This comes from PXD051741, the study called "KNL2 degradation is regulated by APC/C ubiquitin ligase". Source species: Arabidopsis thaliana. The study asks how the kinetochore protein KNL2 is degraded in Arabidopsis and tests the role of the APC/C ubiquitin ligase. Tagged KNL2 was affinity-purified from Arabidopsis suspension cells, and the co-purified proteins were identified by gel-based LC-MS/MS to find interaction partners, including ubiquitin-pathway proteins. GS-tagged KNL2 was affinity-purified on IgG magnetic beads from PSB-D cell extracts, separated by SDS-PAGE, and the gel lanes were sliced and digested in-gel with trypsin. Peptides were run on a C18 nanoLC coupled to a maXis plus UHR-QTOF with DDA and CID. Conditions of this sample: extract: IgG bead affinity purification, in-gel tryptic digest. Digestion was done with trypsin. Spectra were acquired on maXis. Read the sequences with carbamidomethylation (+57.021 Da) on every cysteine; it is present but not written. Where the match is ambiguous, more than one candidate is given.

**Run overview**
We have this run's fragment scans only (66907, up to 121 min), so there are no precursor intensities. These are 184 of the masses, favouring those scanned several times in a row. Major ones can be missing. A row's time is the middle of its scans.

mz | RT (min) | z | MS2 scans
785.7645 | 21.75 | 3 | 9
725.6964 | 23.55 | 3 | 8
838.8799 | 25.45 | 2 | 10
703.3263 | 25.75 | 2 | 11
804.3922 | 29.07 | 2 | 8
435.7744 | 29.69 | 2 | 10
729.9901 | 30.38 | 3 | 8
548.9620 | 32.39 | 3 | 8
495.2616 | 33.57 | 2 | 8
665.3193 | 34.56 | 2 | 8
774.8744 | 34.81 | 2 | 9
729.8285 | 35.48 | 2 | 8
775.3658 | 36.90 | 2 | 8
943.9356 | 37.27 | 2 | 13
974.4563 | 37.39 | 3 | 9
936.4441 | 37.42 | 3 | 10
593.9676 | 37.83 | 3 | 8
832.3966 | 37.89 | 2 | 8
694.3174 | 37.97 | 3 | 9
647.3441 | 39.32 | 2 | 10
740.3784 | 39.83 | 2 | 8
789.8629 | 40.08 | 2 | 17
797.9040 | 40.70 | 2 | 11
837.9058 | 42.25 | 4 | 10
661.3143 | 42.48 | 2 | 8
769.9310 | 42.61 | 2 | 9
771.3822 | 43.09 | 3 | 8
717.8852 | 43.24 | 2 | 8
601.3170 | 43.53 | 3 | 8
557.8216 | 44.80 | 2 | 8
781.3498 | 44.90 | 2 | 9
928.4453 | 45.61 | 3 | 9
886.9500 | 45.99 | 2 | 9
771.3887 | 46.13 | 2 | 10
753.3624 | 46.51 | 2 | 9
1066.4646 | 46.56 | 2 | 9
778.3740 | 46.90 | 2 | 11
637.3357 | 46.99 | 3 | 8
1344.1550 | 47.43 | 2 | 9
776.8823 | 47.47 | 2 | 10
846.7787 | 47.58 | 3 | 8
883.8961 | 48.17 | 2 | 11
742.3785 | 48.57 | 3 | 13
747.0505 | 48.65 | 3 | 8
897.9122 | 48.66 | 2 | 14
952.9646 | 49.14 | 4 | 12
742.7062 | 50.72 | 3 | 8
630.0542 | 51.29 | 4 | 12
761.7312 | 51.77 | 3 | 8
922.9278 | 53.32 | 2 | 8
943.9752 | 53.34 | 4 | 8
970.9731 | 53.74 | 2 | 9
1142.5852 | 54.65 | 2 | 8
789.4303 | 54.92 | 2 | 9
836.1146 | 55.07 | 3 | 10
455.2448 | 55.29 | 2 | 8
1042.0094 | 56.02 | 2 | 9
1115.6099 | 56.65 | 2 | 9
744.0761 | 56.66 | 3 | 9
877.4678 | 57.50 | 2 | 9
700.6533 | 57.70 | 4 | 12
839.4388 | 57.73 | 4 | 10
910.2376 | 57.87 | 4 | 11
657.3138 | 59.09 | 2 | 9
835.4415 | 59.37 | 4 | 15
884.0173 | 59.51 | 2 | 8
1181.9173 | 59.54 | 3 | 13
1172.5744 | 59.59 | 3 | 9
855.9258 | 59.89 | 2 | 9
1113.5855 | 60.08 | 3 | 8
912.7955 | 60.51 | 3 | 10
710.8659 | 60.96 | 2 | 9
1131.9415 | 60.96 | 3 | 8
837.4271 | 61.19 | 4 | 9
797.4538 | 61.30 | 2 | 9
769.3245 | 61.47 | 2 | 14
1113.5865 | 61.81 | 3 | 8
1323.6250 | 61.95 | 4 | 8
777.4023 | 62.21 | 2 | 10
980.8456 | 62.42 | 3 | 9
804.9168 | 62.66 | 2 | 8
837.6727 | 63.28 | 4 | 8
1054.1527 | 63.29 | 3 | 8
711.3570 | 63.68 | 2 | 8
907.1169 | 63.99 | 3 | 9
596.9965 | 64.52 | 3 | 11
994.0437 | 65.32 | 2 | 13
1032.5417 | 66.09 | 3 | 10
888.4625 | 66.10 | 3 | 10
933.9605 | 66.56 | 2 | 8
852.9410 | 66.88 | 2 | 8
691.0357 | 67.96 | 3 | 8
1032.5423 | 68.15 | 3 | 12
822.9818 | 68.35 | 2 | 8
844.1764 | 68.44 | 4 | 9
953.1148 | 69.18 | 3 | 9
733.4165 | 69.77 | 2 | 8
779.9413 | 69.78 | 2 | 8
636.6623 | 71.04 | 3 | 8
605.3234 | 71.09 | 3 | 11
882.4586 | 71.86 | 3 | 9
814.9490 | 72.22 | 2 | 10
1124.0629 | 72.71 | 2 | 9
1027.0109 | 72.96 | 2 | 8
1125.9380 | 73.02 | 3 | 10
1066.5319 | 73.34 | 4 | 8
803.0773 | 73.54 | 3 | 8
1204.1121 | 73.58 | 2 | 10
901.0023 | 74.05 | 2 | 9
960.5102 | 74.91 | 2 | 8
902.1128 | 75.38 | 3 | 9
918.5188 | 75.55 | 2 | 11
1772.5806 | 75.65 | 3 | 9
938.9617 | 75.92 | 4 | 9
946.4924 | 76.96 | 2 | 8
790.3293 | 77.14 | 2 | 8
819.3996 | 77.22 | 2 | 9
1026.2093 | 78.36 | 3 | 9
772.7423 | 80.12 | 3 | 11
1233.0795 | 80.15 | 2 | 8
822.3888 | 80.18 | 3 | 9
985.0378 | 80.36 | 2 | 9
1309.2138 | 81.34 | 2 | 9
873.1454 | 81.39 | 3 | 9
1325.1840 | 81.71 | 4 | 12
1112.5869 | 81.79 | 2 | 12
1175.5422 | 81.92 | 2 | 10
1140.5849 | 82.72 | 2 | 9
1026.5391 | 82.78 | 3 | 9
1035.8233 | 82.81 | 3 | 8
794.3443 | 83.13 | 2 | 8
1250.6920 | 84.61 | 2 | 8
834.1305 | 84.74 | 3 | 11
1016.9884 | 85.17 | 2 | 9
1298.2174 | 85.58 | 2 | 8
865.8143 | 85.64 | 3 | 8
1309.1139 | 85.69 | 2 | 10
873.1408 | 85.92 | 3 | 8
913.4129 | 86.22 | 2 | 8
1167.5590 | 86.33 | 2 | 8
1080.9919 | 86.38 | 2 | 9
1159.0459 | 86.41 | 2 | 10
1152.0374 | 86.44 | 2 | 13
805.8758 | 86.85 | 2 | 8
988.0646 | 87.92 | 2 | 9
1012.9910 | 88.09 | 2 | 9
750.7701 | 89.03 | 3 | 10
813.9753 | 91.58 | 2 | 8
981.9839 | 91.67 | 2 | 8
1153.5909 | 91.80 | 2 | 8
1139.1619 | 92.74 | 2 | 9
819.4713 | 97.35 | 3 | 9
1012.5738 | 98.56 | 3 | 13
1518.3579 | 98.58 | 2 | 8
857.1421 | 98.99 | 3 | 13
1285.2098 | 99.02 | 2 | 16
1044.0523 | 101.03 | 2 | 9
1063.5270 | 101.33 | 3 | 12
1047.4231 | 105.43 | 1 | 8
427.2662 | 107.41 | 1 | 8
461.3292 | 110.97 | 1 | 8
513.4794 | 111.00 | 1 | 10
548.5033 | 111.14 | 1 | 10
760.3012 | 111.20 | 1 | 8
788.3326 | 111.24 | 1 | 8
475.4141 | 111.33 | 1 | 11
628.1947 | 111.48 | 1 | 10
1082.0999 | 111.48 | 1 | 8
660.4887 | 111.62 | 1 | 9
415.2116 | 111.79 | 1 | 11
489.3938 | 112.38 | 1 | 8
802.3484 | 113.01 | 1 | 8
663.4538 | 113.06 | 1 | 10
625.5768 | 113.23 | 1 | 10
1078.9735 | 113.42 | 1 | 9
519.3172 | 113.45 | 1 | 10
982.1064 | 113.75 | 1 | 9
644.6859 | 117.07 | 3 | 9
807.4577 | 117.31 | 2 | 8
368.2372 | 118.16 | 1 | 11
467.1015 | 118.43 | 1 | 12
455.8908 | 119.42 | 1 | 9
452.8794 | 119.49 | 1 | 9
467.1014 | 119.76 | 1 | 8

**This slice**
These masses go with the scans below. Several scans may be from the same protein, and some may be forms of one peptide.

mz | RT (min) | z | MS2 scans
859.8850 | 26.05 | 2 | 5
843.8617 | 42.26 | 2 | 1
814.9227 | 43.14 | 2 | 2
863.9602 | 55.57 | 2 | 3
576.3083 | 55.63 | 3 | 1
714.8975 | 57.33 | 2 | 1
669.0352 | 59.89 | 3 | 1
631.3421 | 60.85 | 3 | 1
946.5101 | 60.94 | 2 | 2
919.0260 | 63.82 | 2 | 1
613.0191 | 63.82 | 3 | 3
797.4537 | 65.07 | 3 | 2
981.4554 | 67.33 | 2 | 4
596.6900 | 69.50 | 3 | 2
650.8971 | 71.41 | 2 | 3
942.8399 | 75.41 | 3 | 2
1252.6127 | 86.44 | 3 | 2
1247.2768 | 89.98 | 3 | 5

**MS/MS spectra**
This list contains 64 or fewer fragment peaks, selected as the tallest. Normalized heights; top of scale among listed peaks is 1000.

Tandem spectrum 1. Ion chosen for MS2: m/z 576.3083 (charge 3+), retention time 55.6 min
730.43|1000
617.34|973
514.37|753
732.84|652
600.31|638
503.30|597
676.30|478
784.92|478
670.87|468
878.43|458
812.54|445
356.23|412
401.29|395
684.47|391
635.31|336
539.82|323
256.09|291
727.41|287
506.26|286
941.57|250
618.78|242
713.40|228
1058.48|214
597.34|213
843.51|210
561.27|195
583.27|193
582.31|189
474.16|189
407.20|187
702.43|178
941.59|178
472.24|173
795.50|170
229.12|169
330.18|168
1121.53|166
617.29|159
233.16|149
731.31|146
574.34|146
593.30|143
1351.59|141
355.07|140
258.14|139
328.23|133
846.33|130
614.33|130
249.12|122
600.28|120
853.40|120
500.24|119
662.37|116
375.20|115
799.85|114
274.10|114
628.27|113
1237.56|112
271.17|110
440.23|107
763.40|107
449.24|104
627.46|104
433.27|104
Suggested sequence: GTDIFDHEQGLILLR
ID confidence: firm
From: U-box domain-containing protein 41 (PUB41, Q0WUF6)
What each peak is:
- 401.29: y3
- 514.37: y4
- 627.46: y5
- 684.47: y6
- 812.54: y7
- 941.57: y8
- 539.82: y9^2
- 597.34: y10^2
- 670.87: y11^2
- 727.41: y12^2
- 784.92: y13^2
- 274.10: b3
- 795.50: y7-NH3
- 662.37: y11-NH3^2
- 256.09: b3-H2O

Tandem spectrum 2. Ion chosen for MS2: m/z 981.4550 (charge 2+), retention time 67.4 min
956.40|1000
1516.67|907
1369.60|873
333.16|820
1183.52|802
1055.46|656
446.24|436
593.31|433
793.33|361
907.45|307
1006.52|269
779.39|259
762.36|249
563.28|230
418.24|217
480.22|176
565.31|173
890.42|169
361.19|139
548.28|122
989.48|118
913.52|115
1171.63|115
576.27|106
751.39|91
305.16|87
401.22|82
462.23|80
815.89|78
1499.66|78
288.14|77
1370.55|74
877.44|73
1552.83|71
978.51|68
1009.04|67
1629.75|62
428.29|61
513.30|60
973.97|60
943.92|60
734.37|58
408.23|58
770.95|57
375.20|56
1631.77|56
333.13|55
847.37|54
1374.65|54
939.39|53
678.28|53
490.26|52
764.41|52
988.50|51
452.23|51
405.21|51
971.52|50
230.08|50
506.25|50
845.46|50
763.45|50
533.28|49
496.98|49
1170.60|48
Suggested sequence: ANFIFWQVYDDTTEGR
ID confidence: firm
From: Plant UBX domain-containing protein 7 (PUX7, Q94JZ8)
What each peak is:
- 361.19: y3
- 462.23: y4
- 563.28: y5
- 793.33: y7
- 956.40: y8
- 1055.46: y9
- 1183.52: y10
- 1369.60: y11
- 1516.67: y12
- 1629.75: y13
- 333.16: b3
- 446.24: b4
- 593.31: b5
- 779.39: b6
- 907.45: b7
- 1006.52: b8
- 762.36: b6-NH3
- 890.42: b7-NH3
- 988.50: b8-H2O
- 989.48: b8-NH3
- 305.16: a3
- 418.24: a4
- 565.31: a5
- 751.39: a6
- 375.20: internal NFI
- 408.23: internal FIF

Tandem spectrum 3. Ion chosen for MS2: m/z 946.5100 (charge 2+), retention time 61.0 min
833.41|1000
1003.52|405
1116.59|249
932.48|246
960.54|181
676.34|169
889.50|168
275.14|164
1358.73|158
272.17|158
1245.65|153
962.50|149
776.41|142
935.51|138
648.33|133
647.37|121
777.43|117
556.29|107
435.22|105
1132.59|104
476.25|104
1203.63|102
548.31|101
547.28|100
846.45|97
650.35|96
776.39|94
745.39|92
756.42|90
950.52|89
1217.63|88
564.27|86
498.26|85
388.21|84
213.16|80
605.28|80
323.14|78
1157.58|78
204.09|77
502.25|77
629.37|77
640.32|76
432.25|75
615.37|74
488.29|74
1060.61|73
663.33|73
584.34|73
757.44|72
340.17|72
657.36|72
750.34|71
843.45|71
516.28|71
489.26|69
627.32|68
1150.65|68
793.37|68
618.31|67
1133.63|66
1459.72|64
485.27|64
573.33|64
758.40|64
Suggested sequence: LVSSFLEIAVGQTAETAR
ID confidence: firm
From: Plant UBX domain-containing protein 7 (PUX7, Q94JZ8)
What each peak is:
- 476.25: y4
- 547.28: y5
- 648.33: y6
- 776.39: y7
- 833.41: y8
- 932.48: y9
- 1003.52: y10
- 1116.59: y11
- 1245.65: y12
- 1358.73: y13
- 213.16: b2
- 647.37: b6
- 776.41: b7
- 889.50: b8
- 960.54: b9
- 516.28: b5-H2O
- 629.37: b6-H2O
- 758.40: b7-H2O

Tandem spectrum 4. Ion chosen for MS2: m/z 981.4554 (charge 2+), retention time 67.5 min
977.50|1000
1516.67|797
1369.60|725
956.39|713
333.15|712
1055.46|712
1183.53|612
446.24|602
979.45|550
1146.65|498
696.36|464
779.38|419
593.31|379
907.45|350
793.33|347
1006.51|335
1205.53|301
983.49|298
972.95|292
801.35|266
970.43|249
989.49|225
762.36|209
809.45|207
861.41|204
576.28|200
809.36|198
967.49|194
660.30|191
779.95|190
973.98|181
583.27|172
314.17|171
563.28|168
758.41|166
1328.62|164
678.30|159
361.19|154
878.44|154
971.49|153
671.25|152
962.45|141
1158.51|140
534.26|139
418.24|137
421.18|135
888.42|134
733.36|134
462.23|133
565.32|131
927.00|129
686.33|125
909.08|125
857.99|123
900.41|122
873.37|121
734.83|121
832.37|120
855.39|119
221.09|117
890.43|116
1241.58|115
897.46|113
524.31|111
The same precursor as scan 2 and at about the same time. Recurring here: scan 2's y4, y5, y7, y8, y9, y10, y11 and y12.
Suggested sequence: ANFIFWQVYDDTTEGR
ID confidence: firm
From: Plant UBX domain-containing protein 7 (PUX7, Q94JZ8)
What each peak is:
- 361.19: y3
- 462.23: y4
- 563.28: y5
- 678.30: y6
- 793.33: y7
- 956.39: y8
- 1055.46: y9
- 1183.53: y10
- 1369.60: y11
- 1516.67: y12
- 333.15: b3
- 446.24: b4
- 593.31: b5
- 779.38: b6
- 907.45: b7
- 1006.51: b8
- 660.30: y6-H2O
- 583.27: y10-H2O^2
- 576.28: b5-NH3
- 762.36: b6-NH3
- 890.43: b7-NH3
- 989.49: b8-NH3
- 972.95: precursor-NH3^2

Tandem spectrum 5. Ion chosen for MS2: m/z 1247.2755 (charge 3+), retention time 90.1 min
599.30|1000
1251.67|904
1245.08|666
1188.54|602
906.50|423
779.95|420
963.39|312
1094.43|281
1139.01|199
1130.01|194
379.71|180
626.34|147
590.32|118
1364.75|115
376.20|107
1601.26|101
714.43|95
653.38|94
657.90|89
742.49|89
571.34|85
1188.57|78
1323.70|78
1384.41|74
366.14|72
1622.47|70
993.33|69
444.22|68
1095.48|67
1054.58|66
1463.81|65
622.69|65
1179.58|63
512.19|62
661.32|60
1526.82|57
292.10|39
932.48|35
Suggested sequence: ESSDDQSTIMPEEVAVEAVTSAVLPTFPPLPEEPK
ID confidence: tentative
From: a variant or close relative of Plant UBX domain-containing protein 7 (PUX7, Q94JZ8), if the peptide is right
What each peak is:
- 599.30: y5
- 906.50: y8
- 1251.67: y11
- 626.34: y11^2
- 1364.75: y12
- 1463.81: y13
- 1323.70: y25^2
- 963.39: b9
- 1094.43: b10

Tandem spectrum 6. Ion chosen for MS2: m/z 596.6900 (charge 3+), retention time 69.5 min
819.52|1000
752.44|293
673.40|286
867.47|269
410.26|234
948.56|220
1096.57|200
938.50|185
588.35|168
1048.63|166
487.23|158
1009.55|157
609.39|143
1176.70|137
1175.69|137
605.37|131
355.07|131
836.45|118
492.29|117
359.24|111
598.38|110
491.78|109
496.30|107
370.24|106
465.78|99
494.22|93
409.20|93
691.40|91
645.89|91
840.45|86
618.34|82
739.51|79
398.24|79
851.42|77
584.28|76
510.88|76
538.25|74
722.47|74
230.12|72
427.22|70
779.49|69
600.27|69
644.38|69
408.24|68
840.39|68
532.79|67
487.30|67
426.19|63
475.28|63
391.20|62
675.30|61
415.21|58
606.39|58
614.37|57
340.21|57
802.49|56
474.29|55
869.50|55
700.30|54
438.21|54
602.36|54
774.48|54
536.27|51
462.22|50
Suggested sequence: MVIGVLGAVEPLLHALR
ID confidence: firm
From: U-box domain-containing protein 41 (PUB41, Q0WUF6) (or a close relative)
What each peak is:
- 359.24: y3
- 496.30: y4
- 609.39: y5
- 722.47: y6
- 819.52: y7
- 410.26: y7^2
- 948.56: y8
- 1175.69: y11
- 588.35: y11^2
- 779.49: y15^2
- 802.49: y7-NH3
- 465.78: y8-H2O^2
- 1176.70: y11 isotope

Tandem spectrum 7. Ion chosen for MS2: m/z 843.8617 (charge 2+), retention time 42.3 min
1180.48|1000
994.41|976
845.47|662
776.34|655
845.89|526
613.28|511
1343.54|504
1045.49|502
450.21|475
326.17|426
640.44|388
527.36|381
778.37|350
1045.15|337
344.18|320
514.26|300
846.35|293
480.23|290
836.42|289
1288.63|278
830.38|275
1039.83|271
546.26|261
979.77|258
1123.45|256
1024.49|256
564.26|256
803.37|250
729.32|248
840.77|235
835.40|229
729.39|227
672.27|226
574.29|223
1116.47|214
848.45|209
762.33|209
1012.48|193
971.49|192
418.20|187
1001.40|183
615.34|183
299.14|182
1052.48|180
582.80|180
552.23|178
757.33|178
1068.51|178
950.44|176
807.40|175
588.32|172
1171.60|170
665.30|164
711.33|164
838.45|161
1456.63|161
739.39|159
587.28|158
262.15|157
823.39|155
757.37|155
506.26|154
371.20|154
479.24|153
Suggested sequence: ETLYGESMYYGAM[Oxidation]R
ID confidence: firm
From: Plant UBX domain-containing protein 7 (PUX7, Q94JZ8)
What each peak is:
- 450.21: y4
- 613.28: y5
- 776.34: y6
- 994.41: y8
- 1123.45: y9
- 1180.48: y10
- 1343.54: y11
- 672.27: y11^2
- 1456.63: y12
- 344.18: b3
- 1116.47: y10-CH4SO
- 326.17: b3-H2O
- 546.26: b5-H2O
- 762.33: b7-H2O

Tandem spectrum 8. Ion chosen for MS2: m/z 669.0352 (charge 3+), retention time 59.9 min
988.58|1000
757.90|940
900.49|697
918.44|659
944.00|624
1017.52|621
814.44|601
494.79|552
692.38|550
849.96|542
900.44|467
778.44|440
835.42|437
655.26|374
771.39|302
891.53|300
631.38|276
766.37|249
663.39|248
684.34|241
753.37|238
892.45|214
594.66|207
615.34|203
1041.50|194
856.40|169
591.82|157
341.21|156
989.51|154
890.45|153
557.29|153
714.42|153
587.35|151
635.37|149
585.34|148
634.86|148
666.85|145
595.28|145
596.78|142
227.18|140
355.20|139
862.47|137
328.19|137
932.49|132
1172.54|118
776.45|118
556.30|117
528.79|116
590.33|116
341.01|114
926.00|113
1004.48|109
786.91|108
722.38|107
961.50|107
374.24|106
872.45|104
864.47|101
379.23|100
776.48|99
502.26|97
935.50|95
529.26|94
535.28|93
Suggested sequence: VGSHFGVSFVPLFSGIVQK
ID confidence: good
From: Bifunctional TH2 protein, mitochondrial (TH2, F4KFT7)
What each peak is:
- 374.24: y3
- 631.38: y6
- 778.44: y7
- 891.53: y8
- 988.58: y9
- 494.79: y9^2
- 684.34: b7
- 771.39: b8
- 918.44: b9
- 1017.52: b10
- 753.37: b8-H2O
- 900.44: b9-H2O
- 722.38: b14-H2O^2
- 890.45: a9
- 989.51: a10
- 502.26: internal PLFSG

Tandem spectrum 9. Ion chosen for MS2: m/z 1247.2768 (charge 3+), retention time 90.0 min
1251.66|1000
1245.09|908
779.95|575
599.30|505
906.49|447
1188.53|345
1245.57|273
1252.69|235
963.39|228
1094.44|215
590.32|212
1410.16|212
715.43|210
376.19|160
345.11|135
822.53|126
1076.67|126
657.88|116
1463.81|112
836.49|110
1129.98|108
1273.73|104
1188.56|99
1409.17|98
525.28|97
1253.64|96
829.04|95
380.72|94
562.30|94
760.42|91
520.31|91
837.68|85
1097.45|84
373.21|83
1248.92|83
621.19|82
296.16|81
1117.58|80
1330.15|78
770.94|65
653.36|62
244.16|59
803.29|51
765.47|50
Suggested sequence: ESSDDQSTIMPEEVAVEAVTSAVLPTFPPLPEEPK
ID confidence: tentative
From: a variant or close relative of Plant UBX domain-containing protein 7 (PUX7, Q94JZ8), if the peptide is right
What each peak is:
- 244.16: y2
- 373.21: y3
- 599.30: y5
- 906.49: y8
- 1251.66: y11
- 1463.81: y13
- 963.39: b9
- 1094.44: b10

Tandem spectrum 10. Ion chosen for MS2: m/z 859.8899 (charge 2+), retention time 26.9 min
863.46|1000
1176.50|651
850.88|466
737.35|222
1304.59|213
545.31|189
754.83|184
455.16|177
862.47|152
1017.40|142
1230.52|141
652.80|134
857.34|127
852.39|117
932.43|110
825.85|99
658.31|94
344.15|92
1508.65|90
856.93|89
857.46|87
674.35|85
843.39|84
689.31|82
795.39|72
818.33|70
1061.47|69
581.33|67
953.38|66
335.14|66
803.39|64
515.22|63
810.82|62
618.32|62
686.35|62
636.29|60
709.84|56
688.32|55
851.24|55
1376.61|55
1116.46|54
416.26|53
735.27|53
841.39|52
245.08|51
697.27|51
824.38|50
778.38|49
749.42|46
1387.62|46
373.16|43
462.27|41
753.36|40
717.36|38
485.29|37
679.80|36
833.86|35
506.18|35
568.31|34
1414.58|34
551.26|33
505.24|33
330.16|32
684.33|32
Suggested sequence: EDVAKDEEEEELQR
ID confidence: firm
From: Plant UBX domain-containing protein 7 (PUX7, Q94JZ8)
What each peak is:
- 416.26: y3
- 545.31: y4
- 674.35: y5
- 803.39: y6
- 932.43: y7
- 1061.47: y8
- 1176.50: y9
- 1304.59: y10
- 652.80: y10^2
- 688.32: y11^2
- 245.08: b2
- 344.15: b3
- 658.31: b6
- 679.80: y11-NH3^2
- 850.88: precursor-H2O^2

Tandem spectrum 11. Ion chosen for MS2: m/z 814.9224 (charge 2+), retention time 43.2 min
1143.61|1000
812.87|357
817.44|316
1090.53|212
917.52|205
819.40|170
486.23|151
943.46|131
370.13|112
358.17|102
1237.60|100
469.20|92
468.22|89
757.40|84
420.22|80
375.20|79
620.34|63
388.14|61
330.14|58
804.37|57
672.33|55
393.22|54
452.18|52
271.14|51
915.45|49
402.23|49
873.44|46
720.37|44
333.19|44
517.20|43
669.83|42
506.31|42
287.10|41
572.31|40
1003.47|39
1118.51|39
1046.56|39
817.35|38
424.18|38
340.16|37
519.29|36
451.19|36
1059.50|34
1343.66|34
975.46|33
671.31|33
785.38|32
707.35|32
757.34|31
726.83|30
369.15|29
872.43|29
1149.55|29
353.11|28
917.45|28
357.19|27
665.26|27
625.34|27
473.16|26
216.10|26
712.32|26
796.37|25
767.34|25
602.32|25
Suggested sequence: VGNSQPEPNSLIAFR
ID confidence: firm
From: Plant UBX domain-containing protein 7 (PUX7, Q94JZ8)
What each peak is:
- 393.22: y3
- 506.31: y4
- 917.52: y8
- 1046.56: y9
- 1143.61: y10
- 572.31: y10^2
- 271.14: b3
- 358.17: b4
- 486.23: b5
- 712.32: b7
- 340.16: b4-H2O
- 468.22: b5-H2O
- 469.20: b5-NH3
- 330.14: internal NSQ

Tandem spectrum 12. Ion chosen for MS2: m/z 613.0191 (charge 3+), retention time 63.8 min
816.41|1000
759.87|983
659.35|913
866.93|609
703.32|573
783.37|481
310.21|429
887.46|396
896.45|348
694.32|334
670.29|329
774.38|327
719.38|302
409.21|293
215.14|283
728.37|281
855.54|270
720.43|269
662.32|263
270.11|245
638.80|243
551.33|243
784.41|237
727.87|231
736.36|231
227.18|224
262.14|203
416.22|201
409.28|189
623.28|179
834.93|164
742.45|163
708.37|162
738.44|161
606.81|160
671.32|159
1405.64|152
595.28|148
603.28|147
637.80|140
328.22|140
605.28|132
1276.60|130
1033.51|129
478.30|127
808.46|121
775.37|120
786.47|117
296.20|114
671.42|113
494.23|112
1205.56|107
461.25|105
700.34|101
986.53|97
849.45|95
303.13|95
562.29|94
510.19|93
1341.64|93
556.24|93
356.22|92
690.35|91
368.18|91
Suggested sequence: LESIPVVLVIDPTTGQR
ID confidence: good
From: Plant UBX domain-containing protein 7 (PUX7, Q94JZ8)
What each peak is:
- 461.25: y4
- 562.29: y5
- 659.35: y6
- 774.38: y7
- 887.46: y8
- 986.53: y9
- 738.44: b7
- 720.43: b7-H2O
- 215.14: a2

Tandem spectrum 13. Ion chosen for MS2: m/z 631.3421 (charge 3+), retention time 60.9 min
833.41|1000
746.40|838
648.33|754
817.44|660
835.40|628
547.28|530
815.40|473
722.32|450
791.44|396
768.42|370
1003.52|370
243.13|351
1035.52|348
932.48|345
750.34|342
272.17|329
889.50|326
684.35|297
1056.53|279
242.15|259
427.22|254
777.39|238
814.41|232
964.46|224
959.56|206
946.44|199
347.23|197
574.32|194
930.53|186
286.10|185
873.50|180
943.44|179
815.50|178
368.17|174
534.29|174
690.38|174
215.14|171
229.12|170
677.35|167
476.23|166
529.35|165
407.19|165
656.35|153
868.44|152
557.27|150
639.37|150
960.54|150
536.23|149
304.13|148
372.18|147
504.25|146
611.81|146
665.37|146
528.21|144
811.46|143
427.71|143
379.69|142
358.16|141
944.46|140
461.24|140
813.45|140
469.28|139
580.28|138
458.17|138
Same neutral mass as scan 3, in a different charge state and at about the same time. Recurring here: that scan's b8, b9, y5, y6, y8, y9 and y10.
Suggested sequence: LVSSFLEIAVGQTAETAR
ID confidence: good
From: Plant UBX domain-containing protein 7 (PUX7, Q94JZ8)
What each peak is:
- 547.28: y5
- 648.33: y6
- 833.41: y8
- 932.48: y9
- 1003.52: y10
- 534.29: b5
- 889.50: b8
- 960.54: b9
- 379.69: y7-H2O^2
- 815.40: y8-H2O

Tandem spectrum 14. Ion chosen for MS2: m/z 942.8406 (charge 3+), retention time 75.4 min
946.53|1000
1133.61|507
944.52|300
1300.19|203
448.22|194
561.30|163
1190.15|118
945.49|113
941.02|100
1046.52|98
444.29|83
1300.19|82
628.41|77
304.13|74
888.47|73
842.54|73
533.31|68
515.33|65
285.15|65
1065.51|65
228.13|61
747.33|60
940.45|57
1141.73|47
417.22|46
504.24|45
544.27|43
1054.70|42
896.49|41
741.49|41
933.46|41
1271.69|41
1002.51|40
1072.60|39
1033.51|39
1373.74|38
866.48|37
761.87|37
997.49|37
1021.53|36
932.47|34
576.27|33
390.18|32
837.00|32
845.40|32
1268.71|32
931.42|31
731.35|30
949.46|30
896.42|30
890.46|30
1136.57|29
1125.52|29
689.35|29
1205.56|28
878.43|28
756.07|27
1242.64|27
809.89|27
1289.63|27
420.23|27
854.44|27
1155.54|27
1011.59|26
Suggested sequence: NLGYIPDLLDGTRPDLSTVIPNLAMK
ID confidence: tentative
From: U-box domain-containing protein 41 (PUB41, Q0WUF6), if the peptide is right
What each peak is:
- 1133.61: y21^2
- 1190.15: y22^2
- 1271.69: y23^2
- 1300.19: y24^2
- 228.13: b2
- 285.15: b3
- 448.22: b4
- 561.30: b5
- 544.27: b5-NH3
- 533.31: a5

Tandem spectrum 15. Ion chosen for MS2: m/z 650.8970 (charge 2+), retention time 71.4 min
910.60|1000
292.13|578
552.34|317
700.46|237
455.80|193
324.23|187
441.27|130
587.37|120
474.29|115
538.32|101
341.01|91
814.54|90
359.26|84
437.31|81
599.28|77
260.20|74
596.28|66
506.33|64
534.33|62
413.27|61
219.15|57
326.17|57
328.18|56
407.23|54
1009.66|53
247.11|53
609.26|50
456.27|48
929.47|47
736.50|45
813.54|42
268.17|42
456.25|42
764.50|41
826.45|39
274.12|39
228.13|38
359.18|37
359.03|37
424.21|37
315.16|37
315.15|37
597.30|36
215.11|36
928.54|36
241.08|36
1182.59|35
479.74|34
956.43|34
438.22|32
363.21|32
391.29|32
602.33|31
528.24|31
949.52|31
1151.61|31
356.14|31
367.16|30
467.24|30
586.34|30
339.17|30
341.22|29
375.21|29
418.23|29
Suggested sequence: SGFVPLLIDVLK
ID confidence: firm
From: U-box domain-containing protein 41 (PUB41, Q0WUF6) (or a close relative)
What each peak is:
- 260.20: y2
- 359.26: y3
- 474.29: y4
- 587.37: y5
- 700.46: y6
- 813.54: y7
- 910.60: y8
- 455.80: y8^2
- 1009.66: y9
- 292.13: b3
- 274.12: b3-H2O
- 324.23: internal PLL
- 328.18: internal IDV
- 437.31: internal PLLI
- 441.27: internal LIDV
- 552.34: internal PLLID

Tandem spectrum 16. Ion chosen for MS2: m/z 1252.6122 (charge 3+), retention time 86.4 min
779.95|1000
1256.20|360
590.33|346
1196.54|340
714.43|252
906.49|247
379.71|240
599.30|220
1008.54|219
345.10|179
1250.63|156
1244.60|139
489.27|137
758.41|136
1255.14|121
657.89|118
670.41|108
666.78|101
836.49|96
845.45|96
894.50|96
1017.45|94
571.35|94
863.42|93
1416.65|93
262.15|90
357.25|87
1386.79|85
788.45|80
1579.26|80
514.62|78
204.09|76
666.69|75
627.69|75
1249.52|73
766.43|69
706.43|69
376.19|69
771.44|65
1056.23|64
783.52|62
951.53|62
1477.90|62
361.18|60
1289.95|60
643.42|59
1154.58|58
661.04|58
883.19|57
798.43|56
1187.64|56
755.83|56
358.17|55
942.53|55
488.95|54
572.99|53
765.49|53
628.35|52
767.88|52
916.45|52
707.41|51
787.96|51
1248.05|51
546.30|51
Suggested sequence: ESSDDQSTIM[Oxidation]PEEVAVEAVTSAVLPTFPPLPEEPK
ID confidence: tentative
From: a variant or close relative of Plant UBX domain-containing protein 7 (PUX7, Q94JZ8), if the peptide is right
What each peak is:
- 599.30: y5
- 906.49: y8

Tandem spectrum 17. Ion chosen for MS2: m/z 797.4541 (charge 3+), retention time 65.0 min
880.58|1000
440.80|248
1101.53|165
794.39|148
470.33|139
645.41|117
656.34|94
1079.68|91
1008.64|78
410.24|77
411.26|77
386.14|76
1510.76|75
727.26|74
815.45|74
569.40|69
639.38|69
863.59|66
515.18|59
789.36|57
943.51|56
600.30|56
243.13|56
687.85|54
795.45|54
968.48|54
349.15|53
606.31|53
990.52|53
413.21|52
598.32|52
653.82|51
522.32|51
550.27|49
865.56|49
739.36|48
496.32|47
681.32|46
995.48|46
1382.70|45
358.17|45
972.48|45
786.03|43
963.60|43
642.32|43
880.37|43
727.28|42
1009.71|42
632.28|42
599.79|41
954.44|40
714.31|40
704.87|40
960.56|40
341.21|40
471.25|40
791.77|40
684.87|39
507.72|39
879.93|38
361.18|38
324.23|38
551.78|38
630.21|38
Suggested sequence: LEVEFFHAQPLAQPTIVPLLK
ID confidence: good
From: Bifunctional TH2 protein, mitochondrial (TH2, F4KFT7)
What each peak is:
- 470.33: y4
- 569.40: y5
- 880.58: y8
- 440.80: y8^2
- 1008.64: y9
- 1079.68: y10
- 645.41: y12^2
- 960.56: y17^2
- 243.13: b2
- 471.25: b4
- 1101.53: b9
- 599.79: b10^2
- 656.34: b11^2
- 1382.70: b12
- 1510.76: b13
- 496.32: y9-NH3^2
- 600.30: b5-H2O
- 791.77: precursor-NH3^3
- 324.23: internal PLL
- 411.26: internal PTIV

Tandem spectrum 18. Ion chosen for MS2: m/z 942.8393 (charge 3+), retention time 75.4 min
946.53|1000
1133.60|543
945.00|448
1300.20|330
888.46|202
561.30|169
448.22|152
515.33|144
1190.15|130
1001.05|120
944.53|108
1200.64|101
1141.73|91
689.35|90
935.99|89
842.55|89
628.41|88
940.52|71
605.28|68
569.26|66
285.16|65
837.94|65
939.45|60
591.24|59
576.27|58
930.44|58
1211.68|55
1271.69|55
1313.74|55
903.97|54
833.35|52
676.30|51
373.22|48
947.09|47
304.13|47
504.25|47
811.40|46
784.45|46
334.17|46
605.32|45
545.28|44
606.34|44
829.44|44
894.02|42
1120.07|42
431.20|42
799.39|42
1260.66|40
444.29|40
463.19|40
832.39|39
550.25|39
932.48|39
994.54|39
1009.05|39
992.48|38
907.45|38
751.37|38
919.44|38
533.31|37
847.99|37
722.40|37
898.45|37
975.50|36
Suggested sequence: NLGYIPDLLDGTRPDLSTVIPNLAMK
ID confidence: tentative
From: U-box domain-containing protein 41 (PUB41, Q0WUF6), if the peptide is right
What each peak is:
- 1133.60: y21^2
- 1190.15: y22^2
- 1271.69: y23^2
- 1300.20: y24^2
- 285.16: b3
- 448.22: b4
- 561.30: b5
- 533.31: a5
- 334.17: internal LGY

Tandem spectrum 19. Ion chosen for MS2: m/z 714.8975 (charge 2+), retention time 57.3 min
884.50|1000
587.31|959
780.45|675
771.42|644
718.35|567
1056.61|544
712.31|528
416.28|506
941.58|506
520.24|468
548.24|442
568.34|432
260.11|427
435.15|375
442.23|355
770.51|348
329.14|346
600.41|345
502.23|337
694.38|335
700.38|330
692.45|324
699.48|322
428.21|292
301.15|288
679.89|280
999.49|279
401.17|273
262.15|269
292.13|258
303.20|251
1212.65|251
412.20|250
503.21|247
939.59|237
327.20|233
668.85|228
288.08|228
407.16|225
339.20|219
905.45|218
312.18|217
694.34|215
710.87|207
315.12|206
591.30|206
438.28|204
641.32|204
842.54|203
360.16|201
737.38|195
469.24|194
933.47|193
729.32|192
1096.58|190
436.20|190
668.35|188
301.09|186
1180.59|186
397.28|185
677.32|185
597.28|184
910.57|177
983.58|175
Suggested sequence: GAMLDGNAVAILVGK
ID confidence: firm
From: U-box domain-containing protein 41 (PUB41, Q0WUF6)
What each peak is:
- 303.20: y3
- 416.28: y4
- 600.41: y6
- 699.48: y7
- 770.51: y8
- 941.58: y10
- 1056.61: y11
- 260.11: b3
- 712.31: b8-H2O

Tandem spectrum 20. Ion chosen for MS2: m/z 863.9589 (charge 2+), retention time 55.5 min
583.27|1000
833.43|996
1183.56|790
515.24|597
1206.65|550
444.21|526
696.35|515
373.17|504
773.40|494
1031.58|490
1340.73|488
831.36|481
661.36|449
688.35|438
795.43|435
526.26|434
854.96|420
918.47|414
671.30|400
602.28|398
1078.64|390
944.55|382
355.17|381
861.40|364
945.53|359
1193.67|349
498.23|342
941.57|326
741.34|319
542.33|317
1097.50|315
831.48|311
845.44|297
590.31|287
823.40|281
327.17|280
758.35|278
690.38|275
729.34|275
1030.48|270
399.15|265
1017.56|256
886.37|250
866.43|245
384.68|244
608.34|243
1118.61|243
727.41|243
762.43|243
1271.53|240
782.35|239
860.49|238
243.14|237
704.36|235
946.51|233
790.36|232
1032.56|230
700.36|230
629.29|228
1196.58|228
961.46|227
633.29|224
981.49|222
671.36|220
Suggested sequence: GTDIFDHEQGLILLR
ID confidence: good
From: U-box domain-containing protein 41 (PUB41, Q0WUF6)
What each peak is:
- 941.57: y8
- 1078.64: y9
- 1193.67: y10
- 1340.73: y11
- 727.41: y12^2
- 854.96: precursor-H2O^2

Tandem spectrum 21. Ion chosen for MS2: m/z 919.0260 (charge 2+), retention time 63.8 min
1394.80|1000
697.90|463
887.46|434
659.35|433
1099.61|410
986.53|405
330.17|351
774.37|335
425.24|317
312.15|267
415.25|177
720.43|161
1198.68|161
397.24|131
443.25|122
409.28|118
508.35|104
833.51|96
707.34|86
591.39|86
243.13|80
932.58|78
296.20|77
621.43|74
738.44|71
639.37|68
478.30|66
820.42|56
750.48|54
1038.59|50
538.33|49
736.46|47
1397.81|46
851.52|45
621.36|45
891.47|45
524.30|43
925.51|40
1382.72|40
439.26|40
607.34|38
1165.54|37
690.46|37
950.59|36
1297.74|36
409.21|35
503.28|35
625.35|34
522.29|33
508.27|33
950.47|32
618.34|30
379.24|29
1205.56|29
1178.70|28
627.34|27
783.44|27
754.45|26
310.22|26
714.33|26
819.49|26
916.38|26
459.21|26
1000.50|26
The same neutral mass as scan 12, at another charge and at about the same time. Shared peaks include that scan's b7, y6, y7, y8 and y9.
Suggested sequence: LESIPVVLVIDPTTGQR
ID confidence: firm
From: Plant UBX domain-containing protein 7 (PUX7, Q94JZ8)
What each peak is:
- 659.35: y6
- 774.37: y7
- 887.46: y8
- 986.53: y9
- 1099.61: y10
- 1198.68: y11
- 1297.74: y12
- 1394.80: y13
- 697.90: y13^2
- 754.45: y14^2
- 243.13: b2
- 330.17: b3
- 443.25: b4
- 639.37: b6
- 738.44: b7
- 851.52: b8
- 950.59: b9
- 1178.70: b11
- 312.15: b3-H2O
- 425.24: b4-H2O
- 522.29: b5-H2O
- 621.36: b6-H2O
- 720.43: b7-H2O
- 833.51: b8-H2O
- 932.58: b9-H2O
- 415.25: a4
- 296.20: internal PVV
- 397.24: internal SIPV
- 409.28: internal IPVV
- 508.35: internal PVVLV
- 621.43: internal PVVLVI

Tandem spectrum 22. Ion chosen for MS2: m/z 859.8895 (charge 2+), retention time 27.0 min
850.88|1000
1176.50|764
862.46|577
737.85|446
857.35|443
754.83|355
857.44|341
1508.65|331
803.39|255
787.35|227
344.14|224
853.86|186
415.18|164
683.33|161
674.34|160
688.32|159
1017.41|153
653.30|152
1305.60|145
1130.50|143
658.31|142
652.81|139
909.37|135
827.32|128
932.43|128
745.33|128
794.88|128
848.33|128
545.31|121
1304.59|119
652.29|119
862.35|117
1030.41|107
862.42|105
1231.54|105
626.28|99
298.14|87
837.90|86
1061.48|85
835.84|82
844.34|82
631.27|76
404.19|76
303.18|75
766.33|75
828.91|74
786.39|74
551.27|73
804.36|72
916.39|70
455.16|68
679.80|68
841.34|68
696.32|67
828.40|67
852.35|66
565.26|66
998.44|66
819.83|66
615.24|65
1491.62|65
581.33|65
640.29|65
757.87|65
The same precursor as scan 10 and at about the same time. The peaks in common include scan 10's y5, y6, y7, y8, y9, y10, y10^2 and y11^2.
Suggested sequence: EDVAKDEEEEELQR
ID confidence: firm
From: Plant UBX domain-containing protein 7 (PUX7, Q94JZ8)
What each peak is:
- 303.18: y2
- 545.31: y4
- 674.34: y5
- 803.39: y6
- 932.43: y7
- 1061.48: y8
- 1176.50: y9
- 1304.59: y10
- 652.81: y10^2
- 688.32: y11^2
- 737.85: y12^2
- 344.14: b3
- 415.18: b4
- 658.31: b6
- 787.35: b7
- 916.39: b8
- 679.80: y11-NH3^2
- 640.29: b6-H2O
- 850.88: precursor-H2O^2
- 653.30: y10^2 isotope
- 1305.60: y10 isotope

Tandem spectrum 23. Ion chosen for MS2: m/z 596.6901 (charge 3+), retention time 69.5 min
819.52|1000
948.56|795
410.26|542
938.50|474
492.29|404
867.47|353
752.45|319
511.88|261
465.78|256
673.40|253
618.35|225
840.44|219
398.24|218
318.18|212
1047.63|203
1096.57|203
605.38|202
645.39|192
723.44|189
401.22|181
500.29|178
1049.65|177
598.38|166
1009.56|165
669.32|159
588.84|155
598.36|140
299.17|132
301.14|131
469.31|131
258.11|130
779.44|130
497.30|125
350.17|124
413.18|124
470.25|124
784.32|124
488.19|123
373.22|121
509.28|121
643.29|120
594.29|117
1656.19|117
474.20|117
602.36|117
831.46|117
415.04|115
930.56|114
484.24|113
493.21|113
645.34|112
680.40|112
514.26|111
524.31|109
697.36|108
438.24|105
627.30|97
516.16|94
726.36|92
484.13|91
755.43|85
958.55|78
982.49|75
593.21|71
The same precursor as scan 6 and at about the same time. Shared peaks include that scan's y7, y7^2 and y8.
Suggested sequence: MVIGVLGAVEPLLHALR
ID confidence: good
From: U-box domain-containing protein 41 (PUB41, Q0WUF6) (or a close relative)
What each peak is:
- 819.52: y7
- 410.26: y7^2
- 948.56: y8
- 1047.63: y9
- 524.31: y9^2
- 401.22: b4
- 500.29: b5
- 930.56: y8-H2O
- 465.78: y8-H2O^2
- 723.44: b8-H2O
- 373.22: a4

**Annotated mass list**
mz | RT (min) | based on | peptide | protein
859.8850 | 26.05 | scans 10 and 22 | EDVAKDEEEEELQR | PUX7
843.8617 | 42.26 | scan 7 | ETLYGESMYYGAM[Oxidation]R | PUX7
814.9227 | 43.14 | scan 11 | VGNSQPEPNSLIAFR | PUX7
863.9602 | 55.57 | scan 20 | GTDIFDHEQGLILLR | PUB41
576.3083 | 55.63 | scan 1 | GTDIFDHEQGLILLR | PUB41
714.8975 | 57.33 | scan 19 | GAMLDGNAVAILVGK | PUB41
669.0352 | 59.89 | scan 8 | VGSHFGVSFVPLFSGIVQK | TH2
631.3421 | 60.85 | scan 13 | LVSSFLEIAVGQTAETAR | PUX7
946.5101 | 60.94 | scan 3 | LVSSFLEIAVGQTAETAR | PUX7
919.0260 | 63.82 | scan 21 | LESIPVVLVIDPTTGQR | PUX7
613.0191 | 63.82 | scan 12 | LESIPVVLVIDPTTGQR | PUX7
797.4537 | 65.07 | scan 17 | LEVEFFHAQPLAQPTIVPLLK | TH2
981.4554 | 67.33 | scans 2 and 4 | ANFIFWQVYDDTTEGR | PUX7
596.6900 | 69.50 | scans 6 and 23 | MVIGVLGAVEPLLHALR | PUB41 (or a close relative)
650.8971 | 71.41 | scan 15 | SGFVPLLIDVLK | PUB41 (or a close relative)
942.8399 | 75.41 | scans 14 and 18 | NLGYIPDLLDGTRPDLSTVIPNLAMK (uncertain) | PUB41, if the peptide is right
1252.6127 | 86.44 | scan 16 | ESSDDQSTIM[Oxidation]PEEVAVEAVTSAVLPTFPPLPEEPK (uncertain) | a variant or close relative of PUX7, if the peptide is right
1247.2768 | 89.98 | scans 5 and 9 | ESSDDQSTIMPEEVAVEAVTSAVLPTFPPLPEEPK (uncertain) | a variant or close relative of PUX7, if the peptide is right

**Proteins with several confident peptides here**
- Scans 1, 6, 15, 19, 20 and 23: 4 peptides of U-box domain-containing protein 41 (PUB41, Q0WUF6). These scans cover residues 245-259, 316-327, 352-368 and 433-447 of its 559 residues. 2 of the peptides could also come from a close relative. Scans 14 and 18 may belong here too.
- Scans 2, 3, 4, 7, 10, 11, 12, 13, 21 and 22: 6 peptides of Plant UBX domain-containing protein 7 (PUX7, Q94JZ8). These scans cover residues 13-30, 103-131, 232-247, 255-271 and 322-335 of its 468 residues. Scans 5, 9 and 16 may belong here too.
- Scans 8 and 17: 2 peptides of Bifunctional TH2 protein, mitochondrial (TH2, F4KFT7). These scans cover residues 285-305 and 562-580 of its 617 residues.